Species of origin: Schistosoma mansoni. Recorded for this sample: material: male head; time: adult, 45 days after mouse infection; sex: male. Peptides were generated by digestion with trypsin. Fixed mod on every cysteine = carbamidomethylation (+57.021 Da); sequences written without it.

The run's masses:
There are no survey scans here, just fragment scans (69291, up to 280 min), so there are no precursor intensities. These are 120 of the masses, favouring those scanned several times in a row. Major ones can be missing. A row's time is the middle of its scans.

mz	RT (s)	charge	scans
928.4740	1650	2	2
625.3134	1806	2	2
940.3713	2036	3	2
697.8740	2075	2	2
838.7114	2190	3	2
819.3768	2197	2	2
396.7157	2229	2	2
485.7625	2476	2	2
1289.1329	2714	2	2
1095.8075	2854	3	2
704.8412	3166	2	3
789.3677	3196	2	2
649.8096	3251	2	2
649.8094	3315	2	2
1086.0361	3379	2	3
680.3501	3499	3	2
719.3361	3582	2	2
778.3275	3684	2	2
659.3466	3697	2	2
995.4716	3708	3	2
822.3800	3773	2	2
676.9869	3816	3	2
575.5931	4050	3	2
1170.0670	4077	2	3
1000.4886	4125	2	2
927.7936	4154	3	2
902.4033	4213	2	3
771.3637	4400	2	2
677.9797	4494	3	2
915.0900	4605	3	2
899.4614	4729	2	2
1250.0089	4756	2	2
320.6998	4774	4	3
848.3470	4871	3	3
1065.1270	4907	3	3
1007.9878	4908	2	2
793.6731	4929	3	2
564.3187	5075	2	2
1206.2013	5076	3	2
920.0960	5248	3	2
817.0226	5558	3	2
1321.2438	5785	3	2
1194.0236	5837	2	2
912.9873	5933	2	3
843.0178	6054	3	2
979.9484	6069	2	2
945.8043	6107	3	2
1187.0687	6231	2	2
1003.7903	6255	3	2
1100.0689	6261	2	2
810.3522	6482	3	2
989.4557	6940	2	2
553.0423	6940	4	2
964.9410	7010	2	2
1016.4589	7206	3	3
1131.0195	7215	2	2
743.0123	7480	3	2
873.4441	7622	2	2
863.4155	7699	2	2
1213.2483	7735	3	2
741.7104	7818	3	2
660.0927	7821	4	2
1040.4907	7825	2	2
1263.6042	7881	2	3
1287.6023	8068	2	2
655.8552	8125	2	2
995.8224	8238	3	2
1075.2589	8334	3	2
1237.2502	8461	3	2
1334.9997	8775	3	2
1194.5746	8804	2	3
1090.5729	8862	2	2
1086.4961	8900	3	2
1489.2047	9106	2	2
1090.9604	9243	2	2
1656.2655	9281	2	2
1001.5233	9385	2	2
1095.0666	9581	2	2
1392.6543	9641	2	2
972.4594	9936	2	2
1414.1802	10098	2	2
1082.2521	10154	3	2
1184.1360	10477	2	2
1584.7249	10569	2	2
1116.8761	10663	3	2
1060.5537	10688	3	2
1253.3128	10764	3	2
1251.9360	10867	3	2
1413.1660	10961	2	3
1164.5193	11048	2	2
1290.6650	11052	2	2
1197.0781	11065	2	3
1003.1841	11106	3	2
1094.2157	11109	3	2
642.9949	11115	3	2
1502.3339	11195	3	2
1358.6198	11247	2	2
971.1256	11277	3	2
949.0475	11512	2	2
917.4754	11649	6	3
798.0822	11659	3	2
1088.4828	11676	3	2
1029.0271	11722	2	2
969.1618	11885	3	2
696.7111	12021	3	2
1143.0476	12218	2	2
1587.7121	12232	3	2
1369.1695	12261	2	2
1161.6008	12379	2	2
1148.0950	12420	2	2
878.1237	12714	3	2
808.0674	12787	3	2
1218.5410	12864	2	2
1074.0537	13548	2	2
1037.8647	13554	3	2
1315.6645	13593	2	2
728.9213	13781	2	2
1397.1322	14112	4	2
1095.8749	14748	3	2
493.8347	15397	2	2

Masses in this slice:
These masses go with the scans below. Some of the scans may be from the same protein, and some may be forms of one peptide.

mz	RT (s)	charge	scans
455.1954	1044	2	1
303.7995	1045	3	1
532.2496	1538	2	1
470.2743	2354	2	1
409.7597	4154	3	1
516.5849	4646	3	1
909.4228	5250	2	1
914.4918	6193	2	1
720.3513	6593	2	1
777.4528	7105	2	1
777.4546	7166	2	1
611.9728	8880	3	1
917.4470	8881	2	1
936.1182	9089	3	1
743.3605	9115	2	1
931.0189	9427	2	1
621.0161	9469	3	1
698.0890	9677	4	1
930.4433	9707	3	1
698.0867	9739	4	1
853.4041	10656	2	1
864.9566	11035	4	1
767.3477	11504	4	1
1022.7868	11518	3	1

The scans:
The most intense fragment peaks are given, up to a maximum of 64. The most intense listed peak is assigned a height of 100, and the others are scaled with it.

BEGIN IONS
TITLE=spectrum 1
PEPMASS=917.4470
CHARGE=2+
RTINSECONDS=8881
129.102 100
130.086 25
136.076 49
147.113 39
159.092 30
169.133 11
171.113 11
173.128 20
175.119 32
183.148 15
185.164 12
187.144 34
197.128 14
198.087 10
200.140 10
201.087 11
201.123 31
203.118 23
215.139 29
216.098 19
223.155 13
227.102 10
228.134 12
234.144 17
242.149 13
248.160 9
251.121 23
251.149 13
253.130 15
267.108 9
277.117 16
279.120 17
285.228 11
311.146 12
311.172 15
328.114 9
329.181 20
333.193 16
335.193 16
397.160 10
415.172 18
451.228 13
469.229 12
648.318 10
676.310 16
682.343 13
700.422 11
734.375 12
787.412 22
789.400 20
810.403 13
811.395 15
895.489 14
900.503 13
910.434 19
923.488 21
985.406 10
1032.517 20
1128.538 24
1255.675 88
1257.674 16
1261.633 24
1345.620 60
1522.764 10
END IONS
Explained peaks: y1 at 147.113 | y2 at 234.144 | y3 at 335.193 | y6 at 682.343 | y7 at 811.395 | b7 at 910.434 | y1-H2O at 129.102 | y1-NH3 at 130.086 | Y immonium at 136.076
Rank 1: KNFELDYLEEAFTSK, probability 0.90
Protein: dolichyl-diphosphooligosaccharide--protein glycotransferase (G4LZ93)

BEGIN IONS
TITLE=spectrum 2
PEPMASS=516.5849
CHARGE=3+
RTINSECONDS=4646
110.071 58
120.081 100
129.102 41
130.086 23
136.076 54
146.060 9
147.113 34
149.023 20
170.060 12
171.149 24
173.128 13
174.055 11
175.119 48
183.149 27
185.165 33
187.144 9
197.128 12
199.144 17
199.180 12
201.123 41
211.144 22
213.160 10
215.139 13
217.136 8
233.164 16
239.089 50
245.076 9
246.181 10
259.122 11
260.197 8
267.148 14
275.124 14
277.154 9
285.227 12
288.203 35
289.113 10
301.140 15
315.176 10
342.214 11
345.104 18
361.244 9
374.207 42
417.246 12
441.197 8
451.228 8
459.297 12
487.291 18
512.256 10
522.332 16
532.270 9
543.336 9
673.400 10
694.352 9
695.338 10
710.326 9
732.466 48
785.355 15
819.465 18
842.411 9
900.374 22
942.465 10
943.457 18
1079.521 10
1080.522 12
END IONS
Explained peaks: no ion series assigned
Rank 1: none found

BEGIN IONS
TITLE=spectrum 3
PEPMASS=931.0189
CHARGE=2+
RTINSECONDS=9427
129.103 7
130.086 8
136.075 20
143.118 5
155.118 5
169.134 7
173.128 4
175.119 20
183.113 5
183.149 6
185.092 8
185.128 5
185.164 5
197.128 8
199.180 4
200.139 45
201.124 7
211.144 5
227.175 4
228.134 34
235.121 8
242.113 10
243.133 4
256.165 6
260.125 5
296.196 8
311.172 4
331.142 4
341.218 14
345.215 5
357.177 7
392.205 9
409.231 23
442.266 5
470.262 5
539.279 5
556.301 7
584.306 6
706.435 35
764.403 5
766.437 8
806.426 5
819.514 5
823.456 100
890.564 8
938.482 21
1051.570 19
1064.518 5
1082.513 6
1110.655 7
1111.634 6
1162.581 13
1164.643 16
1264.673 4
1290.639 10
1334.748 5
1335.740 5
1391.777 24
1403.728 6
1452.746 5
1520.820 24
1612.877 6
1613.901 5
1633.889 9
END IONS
Explained peaks: y1 at 175.119 | y3 at 409.231 | y4 at 556.301 | y6 at 766.437 | y7 at 823.456 | y8 at 938.482 | y9 at 1051.570 | y10 at 1164.643 | y12 at 1334.748 | y13 at 1391.777 | y14 at 1520.820 | y15 at 1633.889 | b2 at 228.134 | b3 at 341.218 | b4 at 470.262 | b6 at 584.306 | y3-NH3 at 392.205 | y4-NH3 at 539.279 | y7-NH3 at 806.426 | a2 at 200.139 | a4 at 442.266 | internal-PL-CO at 183.149 | internal-II-CO at 199.180 | internal-PL at 211.144 | internal-II at 227.175 | internal-PH at 235.121 | internal-IE at 243.133 | internal-IEGG at 357.177 | y12+i at 1335.740
Rank 1: NIIEGGIILDGPLFPHR, probability 0.99
Protein: Beta-hexosaminidase (G4VHP9)

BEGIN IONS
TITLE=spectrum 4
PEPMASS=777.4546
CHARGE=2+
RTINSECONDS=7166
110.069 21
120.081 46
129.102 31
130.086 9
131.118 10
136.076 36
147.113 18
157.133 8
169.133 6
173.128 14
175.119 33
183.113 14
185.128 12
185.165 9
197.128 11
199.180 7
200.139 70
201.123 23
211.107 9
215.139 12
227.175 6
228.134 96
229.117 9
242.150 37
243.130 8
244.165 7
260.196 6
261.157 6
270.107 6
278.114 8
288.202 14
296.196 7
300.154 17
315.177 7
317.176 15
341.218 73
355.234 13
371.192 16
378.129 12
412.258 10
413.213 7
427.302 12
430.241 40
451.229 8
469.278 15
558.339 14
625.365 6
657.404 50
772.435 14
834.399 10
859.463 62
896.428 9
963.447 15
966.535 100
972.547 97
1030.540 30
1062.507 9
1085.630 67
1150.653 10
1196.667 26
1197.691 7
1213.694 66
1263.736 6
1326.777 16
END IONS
Explained peaks: y1 at 175.119 | y4 at 430.241 | y5 at 558.339 | y6 at 657.404 | y7 at 772.435 | y8 at 859.463 | y9 at 972.547 | y10 at 1085.630 | y11 at 1213.694 | y12 at 1326.777 | b2 at 228.134 | b3 at 341.218 | b4 at 469.278 | y3-H2O at 315.177 | y4-NH3 at 413.213 | y11-NH3 at 1196.667 | b2-NH3 at 211.107 | a2 at 200.139 | internal-IS-CO at 173.128 | internal-IS-H2O at 183.113 | internal-LI-CO at 199.180 | internal-IS at 201.123 | internal-LI at 227.175 | internal-IQ at 242.150 | internal-LIQ at 355.234
Rank 1: NLIQIISDVKPTGR, probability 0.99
Protein: Beta-hexosaminidase (G4VHP9)

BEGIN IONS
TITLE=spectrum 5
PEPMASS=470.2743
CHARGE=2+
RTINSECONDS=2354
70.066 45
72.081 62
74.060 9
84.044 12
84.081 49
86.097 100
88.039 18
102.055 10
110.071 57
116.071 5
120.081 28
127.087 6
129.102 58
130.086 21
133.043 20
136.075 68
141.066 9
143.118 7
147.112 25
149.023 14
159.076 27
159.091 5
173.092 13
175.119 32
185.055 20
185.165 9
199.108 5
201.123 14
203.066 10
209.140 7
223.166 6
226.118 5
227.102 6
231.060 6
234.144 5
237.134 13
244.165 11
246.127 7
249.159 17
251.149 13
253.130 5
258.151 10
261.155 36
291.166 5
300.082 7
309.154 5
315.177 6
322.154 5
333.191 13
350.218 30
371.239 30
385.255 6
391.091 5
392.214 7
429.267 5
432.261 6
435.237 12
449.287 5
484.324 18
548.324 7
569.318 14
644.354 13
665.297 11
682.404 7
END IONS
Explained peaks: y1 at 147.112 | y2 at 333.191 | y3 at 432.261 | y4 at 569.318 | y5 at 682.404 | b2 at 159.076 | y1-H2O at 129.102 | y1-NH3 at 130.086 | b2-H2O at 141.066 | internal-VIH at 350.218 | internal-VIHV at 449.287 | V immonium at 72.081 | K-NH3 immonium at 84.081 | L/I immonium at 86.097 | H immonium at 110.071 | W immonium at 159.091
Rank 1: SAVIHVWK, probability 0.99
Protein: Beta-hexosaminidase (G4VHP9)

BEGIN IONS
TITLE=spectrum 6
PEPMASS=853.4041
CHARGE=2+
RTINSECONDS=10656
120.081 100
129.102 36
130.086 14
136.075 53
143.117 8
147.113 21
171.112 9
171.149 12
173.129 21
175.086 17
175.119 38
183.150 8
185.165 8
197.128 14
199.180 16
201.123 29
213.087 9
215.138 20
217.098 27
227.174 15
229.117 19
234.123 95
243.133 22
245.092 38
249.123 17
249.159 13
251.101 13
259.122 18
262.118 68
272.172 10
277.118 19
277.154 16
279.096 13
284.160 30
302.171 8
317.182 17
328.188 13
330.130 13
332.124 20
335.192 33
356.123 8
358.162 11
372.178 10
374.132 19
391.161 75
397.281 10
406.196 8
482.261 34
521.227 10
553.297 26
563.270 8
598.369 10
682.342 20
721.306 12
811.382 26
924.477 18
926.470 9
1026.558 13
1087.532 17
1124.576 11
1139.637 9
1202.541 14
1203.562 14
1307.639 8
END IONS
Relative to scan 1, the neutral mass is about 128.09 Da lighter. Shared peaks include scan 1's y1, y3, y6 and y7.
Explained peaks: y1 at 147.113 | y3 at 335.192 | y4 at 482.261 | y5 at 553.297 | y6 at 682.342 | y7 at 811.382 | y7²⁺ at 406.196 | y9 at 1087.532 | b2 at 262.118 | b3 at 391.161 | y1-H2O at 129.102 | y1-NH3 at 130.086 | y3-H2O at 317.182 | b2-NH3 at 245.092 | b3-NH3 at 374.132 | a2 at 234.123 | internal-LD-CO at 201.123 | internal-EL-CO at 215.138 | internal-LD at 229.117 | internal-EL at 243.133 | internal-FT at 249.123 | internal-YL-CO at 249.159 | internal-DY-CO at 251.101 | internal-FE at 277.118 | internal-YL at 277.154 | internal-DY at 279.096 | internal-EEA at 330.130 | internal-ELD at 358.162 | internal-LEE at 372.178 | internal-ELDY at 521.227 | F immonium at 120.081 | Y immonium at 136.075
Rank 1: NFELDYLEEAFTSK, probability 0.99
Protein: dolichyl-diphosphooligosaccharide--protein glycotransferase (G4LZ93)

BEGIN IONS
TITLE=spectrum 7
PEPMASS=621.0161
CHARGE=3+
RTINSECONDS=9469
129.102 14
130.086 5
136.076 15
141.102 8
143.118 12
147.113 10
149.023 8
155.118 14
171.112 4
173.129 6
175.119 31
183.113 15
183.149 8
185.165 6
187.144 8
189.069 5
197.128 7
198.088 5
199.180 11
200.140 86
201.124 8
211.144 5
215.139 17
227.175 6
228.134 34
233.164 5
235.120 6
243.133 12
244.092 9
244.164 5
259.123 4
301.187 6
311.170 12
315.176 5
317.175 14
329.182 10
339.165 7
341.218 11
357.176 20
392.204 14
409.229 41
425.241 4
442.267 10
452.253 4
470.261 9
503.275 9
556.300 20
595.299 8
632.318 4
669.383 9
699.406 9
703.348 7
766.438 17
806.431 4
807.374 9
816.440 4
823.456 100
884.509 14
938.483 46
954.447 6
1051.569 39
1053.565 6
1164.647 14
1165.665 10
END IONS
The same neutral mass as scan 3, in a different charge state. Recurring here: scan 3's y1, y3, y4, y6, y7, y8, y9 and y10.
Explained peaks: y1 at 175.119 | y3 at 409.229 | y4 at 556.300 | y5 at 669.383 | y6 at 766.438 | y7 at 823.456 | y8 at 938.483 | y9 at 1051.569 | y10 at 1164.647 | b2 at 228.134 | b3 at 341.218 | b4 at 470.261 | y3-NH3 at 392.204 | y7-NH3 at 806.431 | b4-H2O at 452.253 | a2 at 200.140 | a4 at 442.267 | internal-GI-CO at 143.118 | internal-GI at 171.112 | internal-PL-CO at 183.149 | internal-II-CO at 199.180 | internal-PL at 211.144 | internal-IE-CO at 215.139 | internal-II at 227.175 | internal-PH at 235.120 | internal-IE at 243.133 | internal-EGG at 244.092 | internal-IEGG at 357.176
Rank 1: NIIEGGIILDGPLFPHR, probability 0.99
Protein: Beta-hexosaminidase (G4VHP9)

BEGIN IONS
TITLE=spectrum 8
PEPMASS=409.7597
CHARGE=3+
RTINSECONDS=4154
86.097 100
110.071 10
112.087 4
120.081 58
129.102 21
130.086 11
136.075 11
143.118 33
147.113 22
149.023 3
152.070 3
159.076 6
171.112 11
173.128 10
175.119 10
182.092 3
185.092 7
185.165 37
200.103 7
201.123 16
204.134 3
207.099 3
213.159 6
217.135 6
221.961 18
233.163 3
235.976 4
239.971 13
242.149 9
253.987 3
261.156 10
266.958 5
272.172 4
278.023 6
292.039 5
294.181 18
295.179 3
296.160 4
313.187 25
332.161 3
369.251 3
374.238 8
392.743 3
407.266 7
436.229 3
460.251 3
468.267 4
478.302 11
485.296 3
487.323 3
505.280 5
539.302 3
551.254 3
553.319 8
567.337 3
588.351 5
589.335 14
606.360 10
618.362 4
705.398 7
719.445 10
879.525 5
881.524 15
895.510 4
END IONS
Explained peaks: no ion series assigned
Rank 1: unidentified

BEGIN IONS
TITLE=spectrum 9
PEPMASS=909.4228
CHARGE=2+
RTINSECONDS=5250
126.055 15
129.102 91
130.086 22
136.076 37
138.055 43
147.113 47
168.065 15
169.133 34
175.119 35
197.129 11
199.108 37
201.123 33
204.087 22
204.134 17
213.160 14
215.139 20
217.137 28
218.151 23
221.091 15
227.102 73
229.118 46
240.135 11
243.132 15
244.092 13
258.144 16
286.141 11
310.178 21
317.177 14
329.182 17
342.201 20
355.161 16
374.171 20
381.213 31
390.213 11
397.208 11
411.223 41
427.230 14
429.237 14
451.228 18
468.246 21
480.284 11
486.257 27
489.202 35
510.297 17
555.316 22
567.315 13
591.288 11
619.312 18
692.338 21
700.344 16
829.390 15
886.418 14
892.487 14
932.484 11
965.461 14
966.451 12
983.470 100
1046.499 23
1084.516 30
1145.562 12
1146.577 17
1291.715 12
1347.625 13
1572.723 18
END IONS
Explained peaks: y1 at 147.113 | y2 at 204.134 | y3 at 390.213 | y5 at 591.288 | y6 at 692.338 | y7 at 829.390 | y8 at 886.418 | y9 at 983.470 | y10 at 1084.516 | y1-H2O at 129.102 | y1-NH3 at 130.086 | y9-H2O at 965.461 | y9-NH3 at 966.451 | a2 at 217.137 | internal-PEF at 374.171
Rank 1: IMPEFDTPGHTNSWGK picked at isotope +1, probability 0.99
Protein: Beta-hexosaminidase (G4VHP9)

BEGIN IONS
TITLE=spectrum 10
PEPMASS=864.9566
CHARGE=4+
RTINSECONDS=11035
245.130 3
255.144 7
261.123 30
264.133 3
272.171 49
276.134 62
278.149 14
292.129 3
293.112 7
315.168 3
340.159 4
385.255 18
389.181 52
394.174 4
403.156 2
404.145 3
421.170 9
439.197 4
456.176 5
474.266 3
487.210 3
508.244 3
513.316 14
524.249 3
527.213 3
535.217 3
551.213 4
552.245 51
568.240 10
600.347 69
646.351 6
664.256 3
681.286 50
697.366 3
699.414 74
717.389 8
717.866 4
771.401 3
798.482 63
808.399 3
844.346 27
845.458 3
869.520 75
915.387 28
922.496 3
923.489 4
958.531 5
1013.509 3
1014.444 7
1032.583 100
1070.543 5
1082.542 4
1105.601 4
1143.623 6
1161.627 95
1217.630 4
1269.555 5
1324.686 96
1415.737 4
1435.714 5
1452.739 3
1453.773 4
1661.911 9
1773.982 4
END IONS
Explained peaks: no ion series assigned
Rank 1: unknown

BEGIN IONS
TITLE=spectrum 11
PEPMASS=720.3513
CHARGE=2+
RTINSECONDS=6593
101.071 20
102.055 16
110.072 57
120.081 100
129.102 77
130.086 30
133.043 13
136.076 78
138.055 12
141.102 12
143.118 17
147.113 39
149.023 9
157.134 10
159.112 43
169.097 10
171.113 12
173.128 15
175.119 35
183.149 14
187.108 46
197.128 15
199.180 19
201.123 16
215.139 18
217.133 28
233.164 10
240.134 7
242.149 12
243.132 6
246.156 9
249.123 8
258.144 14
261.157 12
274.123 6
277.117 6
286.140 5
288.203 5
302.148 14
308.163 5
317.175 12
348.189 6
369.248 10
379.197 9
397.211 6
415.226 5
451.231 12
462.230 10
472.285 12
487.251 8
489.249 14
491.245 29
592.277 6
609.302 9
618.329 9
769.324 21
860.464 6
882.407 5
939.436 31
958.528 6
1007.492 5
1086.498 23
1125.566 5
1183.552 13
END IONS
Explained peaks: y1 at 147.113 | y3 at 348.189 | b2 at 201.123 | b4 at 415.226 | y1-H2O at 129.102 | y1-NH3 at 130.086 | y10-H2O at 1007.492 | b4-H2O at 397.211 | a2 at 173.128 | F immonium at 120.081
Rank 1: TVVDFASPSSTNSK, probability 0.25 or APAM[Oxidation]FSRRTCAR, probability 0.05 or another sequence or form, probability 0.70
Protein: Putative patched 1 (A0A3Q0KLW9), if the peptide is right

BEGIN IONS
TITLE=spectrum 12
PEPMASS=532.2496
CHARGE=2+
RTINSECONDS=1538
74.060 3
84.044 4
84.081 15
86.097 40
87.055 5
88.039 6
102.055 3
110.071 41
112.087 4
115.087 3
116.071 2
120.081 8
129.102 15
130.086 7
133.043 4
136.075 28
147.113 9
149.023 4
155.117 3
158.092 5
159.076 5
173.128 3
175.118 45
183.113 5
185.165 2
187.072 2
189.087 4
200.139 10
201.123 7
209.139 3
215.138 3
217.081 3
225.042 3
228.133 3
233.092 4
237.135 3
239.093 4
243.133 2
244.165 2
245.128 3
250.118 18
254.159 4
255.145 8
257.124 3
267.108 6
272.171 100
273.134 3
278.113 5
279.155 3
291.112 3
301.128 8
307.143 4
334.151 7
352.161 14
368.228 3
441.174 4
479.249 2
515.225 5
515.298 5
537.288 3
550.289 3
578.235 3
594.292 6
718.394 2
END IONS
Explained peaks: y1 at 175.118 | y2 at 272.171 | b2 at 278.113 | b3 at 441.174 | b4 at 578.235 | y1-NH3 at 158.092 | y2-H2O at 254.159 | y2-NH3 at 255.145 | a1 at 87.055 | a2 at 250.118 | internal-HV-CO at 209.139 | internal-HV at 237.135 | internal-YH-CO at 273.134 | internal-YH at 301.128 | internal-HVD at 352.161 | internal-YHVD at 515.225 | D immonium at 88.039 | H immonium at 110.071 | R-NH3 immonium at 112.087 | Y immonium at 136.075
Rank 1: NYYHVDPR, probability 0.95
Protein: Beta-hexosaminidase (G4VHP9)

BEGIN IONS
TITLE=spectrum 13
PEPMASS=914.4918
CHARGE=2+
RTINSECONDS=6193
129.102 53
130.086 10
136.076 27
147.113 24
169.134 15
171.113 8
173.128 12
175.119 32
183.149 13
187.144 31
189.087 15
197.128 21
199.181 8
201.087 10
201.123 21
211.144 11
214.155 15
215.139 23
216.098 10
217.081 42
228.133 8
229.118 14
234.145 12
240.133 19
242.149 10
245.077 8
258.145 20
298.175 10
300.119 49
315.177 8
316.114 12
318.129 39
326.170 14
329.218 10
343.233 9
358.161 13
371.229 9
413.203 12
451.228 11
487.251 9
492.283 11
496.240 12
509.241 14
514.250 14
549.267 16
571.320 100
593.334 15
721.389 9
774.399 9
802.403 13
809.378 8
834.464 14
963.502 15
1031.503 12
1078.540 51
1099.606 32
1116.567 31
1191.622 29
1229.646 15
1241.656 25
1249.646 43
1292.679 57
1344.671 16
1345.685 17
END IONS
Explained peaks: y1 at 175.119 | y5 at 571.320 | y10 at 1116.567 | y11 at 1229.646 | y12 at 1344.671 | b2 at 171.113 | b3 at 258.145 | b4 at 371.229 | b3-H2O at 240.133 | a4 at 343.233 | y12+i at 1345.685
Rank 1: IGSLIDITNSKDPEGLR, probability 0.99
Protein: Mago nashi protein homolog (C4QPK6)

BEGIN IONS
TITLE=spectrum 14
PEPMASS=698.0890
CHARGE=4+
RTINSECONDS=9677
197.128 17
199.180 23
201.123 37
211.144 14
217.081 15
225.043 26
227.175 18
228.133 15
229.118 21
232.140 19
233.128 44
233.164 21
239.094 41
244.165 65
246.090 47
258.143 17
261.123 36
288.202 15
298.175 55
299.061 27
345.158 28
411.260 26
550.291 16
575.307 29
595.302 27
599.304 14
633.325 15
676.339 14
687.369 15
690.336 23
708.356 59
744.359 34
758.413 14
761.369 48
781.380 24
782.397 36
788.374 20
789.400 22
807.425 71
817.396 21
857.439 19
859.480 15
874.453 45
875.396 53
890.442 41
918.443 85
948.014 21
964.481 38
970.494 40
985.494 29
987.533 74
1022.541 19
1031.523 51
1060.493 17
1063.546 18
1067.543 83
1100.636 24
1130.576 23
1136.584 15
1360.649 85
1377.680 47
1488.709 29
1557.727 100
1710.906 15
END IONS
Explained peaks: y2 at 244.165 | y6 at 708.356 | y7 at 807.425 | y8 at 970.494 | y9 at 1067.543 | b2 at 246.090 | b3 at 345.158 | b5 at 595.302 | b6 at 781.380 | b7 at 918.443 | b8 at 1031.523 | b11 at 1360.649 | b12 at 1488.709 | b13²⁺ at 788.374 | b13-H2O at 1557.727 | a7 at 890.442 | internal-SE at 217.081 | internal-PY-CO at 233.128 | internal-PY at 261.123
Rank 1: MNVLHWHIVDDQSFPYVSETFPK, probability 0.99
Protein: Beta-hexosaminidase (G4VHP9)

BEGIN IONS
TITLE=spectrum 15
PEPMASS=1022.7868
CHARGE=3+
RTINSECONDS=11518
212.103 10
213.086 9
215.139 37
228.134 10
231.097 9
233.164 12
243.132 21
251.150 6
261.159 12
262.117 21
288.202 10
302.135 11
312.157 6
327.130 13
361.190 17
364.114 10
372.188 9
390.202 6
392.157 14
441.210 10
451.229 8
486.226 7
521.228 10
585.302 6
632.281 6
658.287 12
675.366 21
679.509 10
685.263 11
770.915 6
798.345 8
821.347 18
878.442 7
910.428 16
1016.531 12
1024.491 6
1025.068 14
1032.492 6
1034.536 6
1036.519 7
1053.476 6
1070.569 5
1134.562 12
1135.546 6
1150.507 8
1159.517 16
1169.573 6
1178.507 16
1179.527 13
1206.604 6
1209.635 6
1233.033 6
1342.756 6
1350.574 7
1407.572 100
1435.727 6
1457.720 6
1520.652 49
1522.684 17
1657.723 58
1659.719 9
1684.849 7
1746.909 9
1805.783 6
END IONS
Explained peaks: y3 at 521.228 | y4 at 658.287 | y5 at 821.347 | y8 at 1178.507 | y10 at 1350.574 | y11 at 1407.572 | y12 at 1520.652 | y13 at 1657.723 | b2 at 243.132 | b3 at 390.202 | y18-NH3²⁺ at 1150.507 | b3-H2O at 372.188 | b4-H2O at 486.226 | b5-H2O at 585.302 | a2 at 215.139 | internal-PD at 213.086 | internal-LGG at 228.134 | internal-LF-CO at 233.164 | internal-HL at 251.150 | internal-LF at 261.159 | internal-FN at 262.117 | internal-PDN at 327.130 | internal-FNV at 361.190
Rank 1: ELFNVFPDNWFHLGGDEVEYHCWR, probability 0.90
Protein: Beta-hexosaminidase (G4VHP9)

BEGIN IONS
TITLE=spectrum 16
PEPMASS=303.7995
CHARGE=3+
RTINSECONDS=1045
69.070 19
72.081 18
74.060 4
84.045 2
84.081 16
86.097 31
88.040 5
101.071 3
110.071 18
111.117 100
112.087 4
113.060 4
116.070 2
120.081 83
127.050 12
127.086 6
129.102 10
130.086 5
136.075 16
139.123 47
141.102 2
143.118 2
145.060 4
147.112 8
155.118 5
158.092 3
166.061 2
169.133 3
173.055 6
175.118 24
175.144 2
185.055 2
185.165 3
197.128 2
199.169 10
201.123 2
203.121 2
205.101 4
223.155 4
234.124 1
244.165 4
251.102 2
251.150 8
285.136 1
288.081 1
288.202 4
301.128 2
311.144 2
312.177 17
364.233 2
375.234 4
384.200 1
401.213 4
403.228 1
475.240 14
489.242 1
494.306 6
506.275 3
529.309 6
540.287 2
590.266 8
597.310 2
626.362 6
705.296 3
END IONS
Explained peaks: y1 at 175.118 | y2 at 312.177 | y3 at 475.240 | y4 at 590.266 | y5 at 705.296 | y1-NH3 at 158.092 | internal-GDD at 288.081 | D immonium at 88.040 | H immonium at 110.071 | R-NH3 immonium at 112.087 | F immonium at 120.081 | Y immonium at 136.075
Rank 1: FGDDYHR, probability 0.99
Protein: Beta-hexosaminidase (G4VHP9)

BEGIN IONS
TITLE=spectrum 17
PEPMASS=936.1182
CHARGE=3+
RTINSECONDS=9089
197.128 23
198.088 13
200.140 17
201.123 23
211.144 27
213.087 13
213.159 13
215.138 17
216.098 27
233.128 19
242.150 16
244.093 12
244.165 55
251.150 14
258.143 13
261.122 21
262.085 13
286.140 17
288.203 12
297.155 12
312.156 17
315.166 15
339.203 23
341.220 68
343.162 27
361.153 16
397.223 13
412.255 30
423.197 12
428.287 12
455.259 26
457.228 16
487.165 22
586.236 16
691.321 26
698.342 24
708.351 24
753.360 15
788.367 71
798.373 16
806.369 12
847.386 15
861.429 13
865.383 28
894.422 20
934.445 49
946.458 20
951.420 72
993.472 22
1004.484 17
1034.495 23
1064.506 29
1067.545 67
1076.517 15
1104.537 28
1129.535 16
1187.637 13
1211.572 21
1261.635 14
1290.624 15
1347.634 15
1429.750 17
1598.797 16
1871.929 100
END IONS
Explained peaks: y2 at 244.165 | y6 at 708.351 | y9 at 1067.545 | y16 at 1871.929 | b2 at 262.085 | b3 at 361.153 | b7 at 934.445 | b10 at 1261.635 | y6-NH3 at 691.321 | b2-CH4SO at 198.088 | b3-CH4SO at 297.155
Rank 1: M[Oxidation]NVLHWHIVDDQSFPYVSETFPK picked at isotope +1, probability 0.50 or another sequence or form, probability 0.50
Protein: Beta-hexosaminidase (G4VHP9), if the peptide is right

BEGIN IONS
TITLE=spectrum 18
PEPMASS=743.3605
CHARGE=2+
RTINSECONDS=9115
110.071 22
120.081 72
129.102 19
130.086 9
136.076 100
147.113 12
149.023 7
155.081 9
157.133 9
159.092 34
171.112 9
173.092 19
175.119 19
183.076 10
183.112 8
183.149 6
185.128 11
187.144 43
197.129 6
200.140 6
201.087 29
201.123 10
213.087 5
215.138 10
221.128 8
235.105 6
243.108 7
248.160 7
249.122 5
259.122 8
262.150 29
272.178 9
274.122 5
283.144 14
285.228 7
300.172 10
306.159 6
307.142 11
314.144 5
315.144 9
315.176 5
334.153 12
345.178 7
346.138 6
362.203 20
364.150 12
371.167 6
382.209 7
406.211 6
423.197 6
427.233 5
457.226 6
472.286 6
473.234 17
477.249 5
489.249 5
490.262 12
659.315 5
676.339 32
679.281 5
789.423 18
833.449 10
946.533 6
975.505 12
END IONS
Explained peaks: y1 at 147.113 | y2 at 248.160 | y3 at 362.203 | y4 at 490.262 | y5 at 676.339 | y6 at 789.423 | y7 at 975.505 | b2 at 201.087 | b3 at 364.150 | y1-H2O at 129.102 | y1-NH3 at 130.086 | y3-NH3 at 345.178 | y4-NH3 at 473.234 | y5-NH3 at 659.315 | b2-H2O at 183.076 | b3-H2O at 346.138 | b5-H2O at 679.281 | a2 at 173.092 | internal-AY at 235.105 | internal-QN at 243.108 | internal-WL-CO at 272.178 | internal-WL at 300.172 | internal-FW-CO at 306.159 | internal-WQ at 315.144 | internal-FW at 334.153 | F immonium at 120.081 | Y immonium at 136.076 | W immonium at 159.092
Rank 1: EAYFWLWQNTK, probability 0.99
Protein: dolichyl-diphosphooligosaccharide--protein glycotransferase (G4LZ93)

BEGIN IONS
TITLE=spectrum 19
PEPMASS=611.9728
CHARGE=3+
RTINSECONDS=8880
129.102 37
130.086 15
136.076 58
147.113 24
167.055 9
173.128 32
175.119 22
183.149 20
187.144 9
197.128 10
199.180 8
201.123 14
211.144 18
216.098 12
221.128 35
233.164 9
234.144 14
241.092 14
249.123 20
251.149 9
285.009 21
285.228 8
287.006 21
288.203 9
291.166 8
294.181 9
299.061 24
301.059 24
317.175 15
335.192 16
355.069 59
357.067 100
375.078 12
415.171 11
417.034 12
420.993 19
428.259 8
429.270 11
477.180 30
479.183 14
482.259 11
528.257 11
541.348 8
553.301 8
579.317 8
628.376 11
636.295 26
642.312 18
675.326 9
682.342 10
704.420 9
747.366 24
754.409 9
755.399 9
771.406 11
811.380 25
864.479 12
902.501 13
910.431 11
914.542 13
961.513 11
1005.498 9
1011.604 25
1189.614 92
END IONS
The same neutral mass as scan 1, at another charge and at about the same time. Recurring here: that scan's b7, y1, y2, y3, y6 and y7.
Explained peaks: y1 at 147.113 | y2 at 234.144 | y3 at 335.192 | y4 at 482.259 | y5 at 553.301 | y6 at 682.342 | y7 at 811.380 | b6 at 747.366 | b7 at 910.431 | y1-H2O at 129.102 | y1-NH3 at 130.086 | b8-H2O at 1005.498 | Y immonium at 136.076
Rank 1: KNFELDYLEEAFTSK, probability 0.90
Protein: dolichyl-diphosphooligosaccharide--protein glycotransferase (G4LZ93)

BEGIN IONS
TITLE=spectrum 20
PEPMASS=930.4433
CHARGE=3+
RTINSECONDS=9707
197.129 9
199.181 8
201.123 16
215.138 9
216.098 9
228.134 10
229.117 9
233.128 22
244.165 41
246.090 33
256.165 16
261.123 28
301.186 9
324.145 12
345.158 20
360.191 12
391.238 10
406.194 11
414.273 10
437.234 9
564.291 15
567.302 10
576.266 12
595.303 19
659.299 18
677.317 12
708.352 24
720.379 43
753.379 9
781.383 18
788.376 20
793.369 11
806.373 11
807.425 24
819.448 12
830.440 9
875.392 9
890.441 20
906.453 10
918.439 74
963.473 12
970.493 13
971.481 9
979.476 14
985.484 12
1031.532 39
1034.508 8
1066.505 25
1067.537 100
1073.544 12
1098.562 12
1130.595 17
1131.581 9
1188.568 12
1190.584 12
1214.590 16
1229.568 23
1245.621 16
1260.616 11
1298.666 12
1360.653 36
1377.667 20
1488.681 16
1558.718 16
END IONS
The same neutral mass as scan 14, at another charge and at about the same time. Shared peaks include scan 14's b11, b12, b13²⁺, y2, y6, y7, y8 and y9.
Explained peaks: y2 at 244.165 | y3 at 391.238 | y6 at 708.352 | y7 at 807.425 | y8 at 970.493 | y9 at 1067.537 | y10 at 1214.590 | b2 at 246.090 | b3 at 345.158 | b5 at 595.303 | b6 at 781.383 | b7 at 918.439 | b8 at 1031.532 | b9 at 1130.595 | b10 at 1245.621 | b11 at 1360.653 | b12 at 1488.681 | b13²⁺ at 788.376 | b13-NH3 at 1558.718 | a7 at 890.441 | internal-QS at 216.098 | internal-PY-CO at 233.128 | internal-PY at 261.123 | internal-HW at 324.145 | internal-PYV at 360.191 | internal-LHW at 437.234 | internal-PYVSE at 576.266 | internal-PYVSET at 677.317
Rank 1: MNVLHWHIVDDQSFPYVSETFPK, probability 0.90
Protein: Beta-hexosaminidase (G4VHP9)

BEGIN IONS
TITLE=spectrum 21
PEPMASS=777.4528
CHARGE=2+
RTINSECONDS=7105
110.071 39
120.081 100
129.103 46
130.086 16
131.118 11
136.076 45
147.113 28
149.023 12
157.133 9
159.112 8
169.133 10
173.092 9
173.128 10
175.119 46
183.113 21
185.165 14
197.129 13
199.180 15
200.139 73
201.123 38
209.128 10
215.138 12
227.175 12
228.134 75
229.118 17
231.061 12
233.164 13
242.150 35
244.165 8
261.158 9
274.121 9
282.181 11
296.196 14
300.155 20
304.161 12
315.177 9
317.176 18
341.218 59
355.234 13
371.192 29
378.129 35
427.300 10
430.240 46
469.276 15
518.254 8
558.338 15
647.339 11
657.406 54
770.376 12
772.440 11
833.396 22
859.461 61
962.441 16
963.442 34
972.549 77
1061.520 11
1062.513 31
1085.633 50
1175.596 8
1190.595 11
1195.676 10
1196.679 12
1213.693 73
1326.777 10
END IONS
The same precursor as scan 4. Recurring here: scan 4's y5, y6, y7, y8, y9, y10, y11 and y12.
Explained peaks: y1 at 175.119 | y4 at 430.240 | y5 at 558.338 | y6 at 657.406 | y7 at 772.440 | y8 at 859.461 | y9 at 972.549 | y10 at 1085.633 | y11 at 1213.693 | y12 at 1326.777 | b2 at 228.134 | b3 at 341.218 | b4 at 469.276 | y3-H2O at 315.177 | y11-H2O at 1195.676 | y11-NH3 at 1196.679 | a2 at 200.139 | internal-IS-CO at 173.128 | internal-IS-H2O at 183.113 | internal-LI-CO at 199.180 | internal-IS at 201.123 | internal-LI at 227.175 | internal-IQ at 242.150 | internal-LIQ at 355.234
Rank 1: NLIQIISDVKPTGR, probability 0.99
Protein: Beta-hexosaminidase (G4VHP9)
Likely co-fragmented peptide: DDFLVEGETLEER/2 at m/z 776.36, with b2 at 231.061 | y2 at 304.161 | b3 at 378.129 | y5 at 647.339 | y7 at 833.396 | y8 at 962.441 | y9 at 1061.520

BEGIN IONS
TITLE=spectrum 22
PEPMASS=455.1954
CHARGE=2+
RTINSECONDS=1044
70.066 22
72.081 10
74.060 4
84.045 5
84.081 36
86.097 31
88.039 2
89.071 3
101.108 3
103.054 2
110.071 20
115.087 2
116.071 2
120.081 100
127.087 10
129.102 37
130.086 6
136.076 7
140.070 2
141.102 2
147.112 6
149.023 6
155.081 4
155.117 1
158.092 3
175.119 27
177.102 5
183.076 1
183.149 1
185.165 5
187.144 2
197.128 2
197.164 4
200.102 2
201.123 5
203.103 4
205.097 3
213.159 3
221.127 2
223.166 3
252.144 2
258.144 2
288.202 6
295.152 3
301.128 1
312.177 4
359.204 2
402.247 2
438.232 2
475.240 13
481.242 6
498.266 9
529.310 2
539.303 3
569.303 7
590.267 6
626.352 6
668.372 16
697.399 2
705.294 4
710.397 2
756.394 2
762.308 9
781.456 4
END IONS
Same neutral mass as scan 16, at another charge and at about the same time. Shared peaks include scan 16's y1, y2, y3, y4 and y5.
Explained peaks: y1 at 175.119 | y2 at 312.177 | y3 at 475.240 | y4 at 590.267 | y5 at 705.294 | y6 at 762.308 | b2 at 205.097 | y1-NH3 at 158.092 | y2-NH3 at 295.152 | a2 at 177.102 | internal-YH at 301.128 | D immonium at 88.039 | H immonium at 110.071 | F immonium at 120.081 | Y immonium at 136.076
Rank 1: FGDDYHR, probability 0.99
Protein: Beta-hexosaminidase (G4VHP9)

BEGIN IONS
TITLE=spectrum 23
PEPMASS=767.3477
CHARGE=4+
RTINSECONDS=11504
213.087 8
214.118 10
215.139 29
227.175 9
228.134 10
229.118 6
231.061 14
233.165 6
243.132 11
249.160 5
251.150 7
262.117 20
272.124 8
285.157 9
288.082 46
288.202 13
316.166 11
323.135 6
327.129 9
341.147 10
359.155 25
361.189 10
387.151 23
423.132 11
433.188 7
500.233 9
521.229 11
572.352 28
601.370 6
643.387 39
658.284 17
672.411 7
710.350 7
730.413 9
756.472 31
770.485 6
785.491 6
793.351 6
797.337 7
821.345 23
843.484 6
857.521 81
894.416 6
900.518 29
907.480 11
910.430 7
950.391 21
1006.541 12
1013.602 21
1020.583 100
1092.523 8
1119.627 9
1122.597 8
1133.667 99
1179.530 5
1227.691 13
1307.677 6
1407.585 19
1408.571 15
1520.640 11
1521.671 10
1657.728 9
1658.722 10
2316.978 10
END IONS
Same neutral mass as scan 15, at another charge and at about the same time. Shared peaks include scan 15's b2, y3, y4, y5, y11, y12 and y13.
Explained peaks: y3 at 521.229 | y4 at 658.284 | y5 at 821.345 | y6 at 950.391 | y11 at 1407.585 | y12 at 1520.640 | y13 at 1657.728 | y18 at 2316.978 | b2 at 243.132 | a2 at 215.139 | y13+i at 1658.722
Rank 1: ELFNVFPDNWFHLGGDEVEYHCWR, probability 0.90
Protein: Beta-hexosaminidase (G4VHP9)

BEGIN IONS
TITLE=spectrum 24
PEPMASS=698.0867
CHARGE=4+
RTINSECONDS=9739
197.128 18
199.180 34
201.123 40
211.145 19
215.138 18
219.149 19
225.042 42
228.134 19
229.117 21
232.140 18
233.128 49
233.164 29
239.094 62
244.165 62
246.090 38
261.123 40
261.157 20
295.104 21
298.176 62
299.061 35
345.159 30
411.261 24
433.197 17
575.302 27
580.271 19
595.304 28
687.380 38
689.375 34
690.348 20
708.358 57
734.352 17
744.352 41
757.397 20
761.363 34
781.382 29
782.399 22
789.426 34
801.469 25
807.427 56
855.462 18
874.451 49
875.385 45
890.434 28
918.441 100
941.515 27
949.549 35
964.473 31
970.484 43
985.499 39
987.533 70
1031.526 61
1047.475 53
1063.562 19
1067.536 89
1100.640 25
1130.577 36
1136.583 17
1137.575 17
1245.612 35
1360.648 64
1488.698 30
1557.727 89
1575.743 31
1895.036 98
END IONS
The same precursor as scan 14. Shared peaks include that scan's b8, b11, b12, y2, y6, y7, y8 and y9.
Explained peaks: y2 at 244.165 | y6 at 708.358 | y7 at 807.427 | y8 at 970.484 | y9 at 1067.536 | b2 at 246.090 | b3 at 345.159 | b5 at 595.304 | b6 at 781.382 | b7 at 918.441 | b8 at 1031.526 | b9 at 1130.577 | b10 at 1245.612 | b11 at 1360.648 | b12 at 1488.698 | b13 at 1575.743 | y6-H2O at 690.348 | y7-H2O at 789.426 | b13-H2O at 1557.727
Rank 1: MNVLHWHIVDDQSFPYVSETFPK, probability 0.99
Protein: Beta-hexosaminidase (G4VHP9)

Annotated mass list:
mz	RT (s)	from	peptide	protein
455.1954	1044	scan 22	FGDDYHR	Beta-hexosaminidase (G4VHP9)
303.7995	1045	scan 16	FGDDYHR	Beta-hexosaminidase (G4VHP9)
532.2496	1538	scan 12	NYYHVDPR	Beta-hexosaminidase (G4VHP9)
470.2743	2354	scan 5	SAVIHVWK	Beta-hexosaminidase (G4VHP9)
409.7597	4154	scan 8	unknown	-
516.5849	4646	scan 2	unknown	-
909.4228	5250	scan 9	IMPEFDTPGHTNSWGK picked at isotope +1	Beta-hexosaminidase (G4VHP9)
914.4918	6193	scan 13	IGSLIDITNSKDPEGLR	Mago nashi protein homolog (C4QPK6)
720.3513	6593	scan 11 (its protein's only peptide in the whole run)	TVVDFASPSSTNSK (only a guess)	Putative patched 1 (A0A3Q0KLW9), if the peptide is right (rests on one peptide)
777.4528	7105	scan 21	NLIQIISDVKPTGR	Beta-hexosaminidase (G4VHP9)
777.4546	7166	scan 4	NLIQIISDVKPTGR	Beta-hexosaminidase (G4VHP9)
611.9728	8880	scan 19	KNFELDYLEEAFTSK	dolichyl-diphosphooligosaccharide--protein glycotransferase (G4LZ93)
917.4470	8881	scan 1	KNFELDYLEEAFTSK	dolichyl-diphosphooligosaccharide--protein glycotransferase (G4LZ93)
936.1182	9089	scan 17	M[Oxidation]NVLHWHIVDDQSFPYVSETFPK picked at isotope +1 (uncertain)	Beta-hexosaminidase (G4VHP9), if the peptide is right
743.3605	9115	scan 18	EAYFWLWQNTK	dolichyl-diphosphooligosaccharide--protein glycotransferase (G4LZ93)
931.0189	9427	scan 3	NIIEGGIILDGPLFPHR	Beta-hexosaminidase (G4VHP9)
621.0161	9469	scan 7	NIIEGGIILDGPLFPHR	Beta-hexosaminidase (G4VHP9)
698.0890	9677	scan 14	MNVLHWHIVDDQSFPYVSETFPK	Beta-hexosaminidase (G4VHP9)
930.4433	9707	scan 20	MNVLHWHIVDDQSFPYVSETFPK	Beta-hexosaminidase (G4VHP9)
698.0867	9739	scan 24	MNVLHWHIVDDQSFPYVSETFPK	Beta-hexosaminidase (G4VHP9)
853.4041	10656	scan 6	NFELDYLEEAFTSK	dolichyl-diphosphooligosaccharide--protein glycotransferase (G4LZ93)
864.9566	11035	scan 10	unknown	-
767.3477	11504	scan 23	ELFNVFPDNWFHLGGDEVEYHCWR	Beta-hexosaminidase (G4VHP9)
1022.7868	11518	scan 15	ELFNVFPDNWFHLGGDEVEYHCWR	Beta-hexosaminidase (G4VHP9)

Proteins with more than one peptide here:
- Scans 1, 6, 18 and 19: 3 peptides of dolichyl-diphosphooligosaccharide--protein glycotransferase (G4LZ93). These scans cover residues 550-560 and 713-727 of its 772 residues.
- Scans 3, 4, 5, 7, 9, 12, 14, 15, 16, 20, 21, 22, 23 and 24: 8 peptides of Beta-hexosaminidase (G4VHP9). These scans cover residues 152-168, 196-218, 251-266, 305-328, 342-348, 356-369, 389-396 and 433-440 of its 524 residues. Scan 17 may belong here too.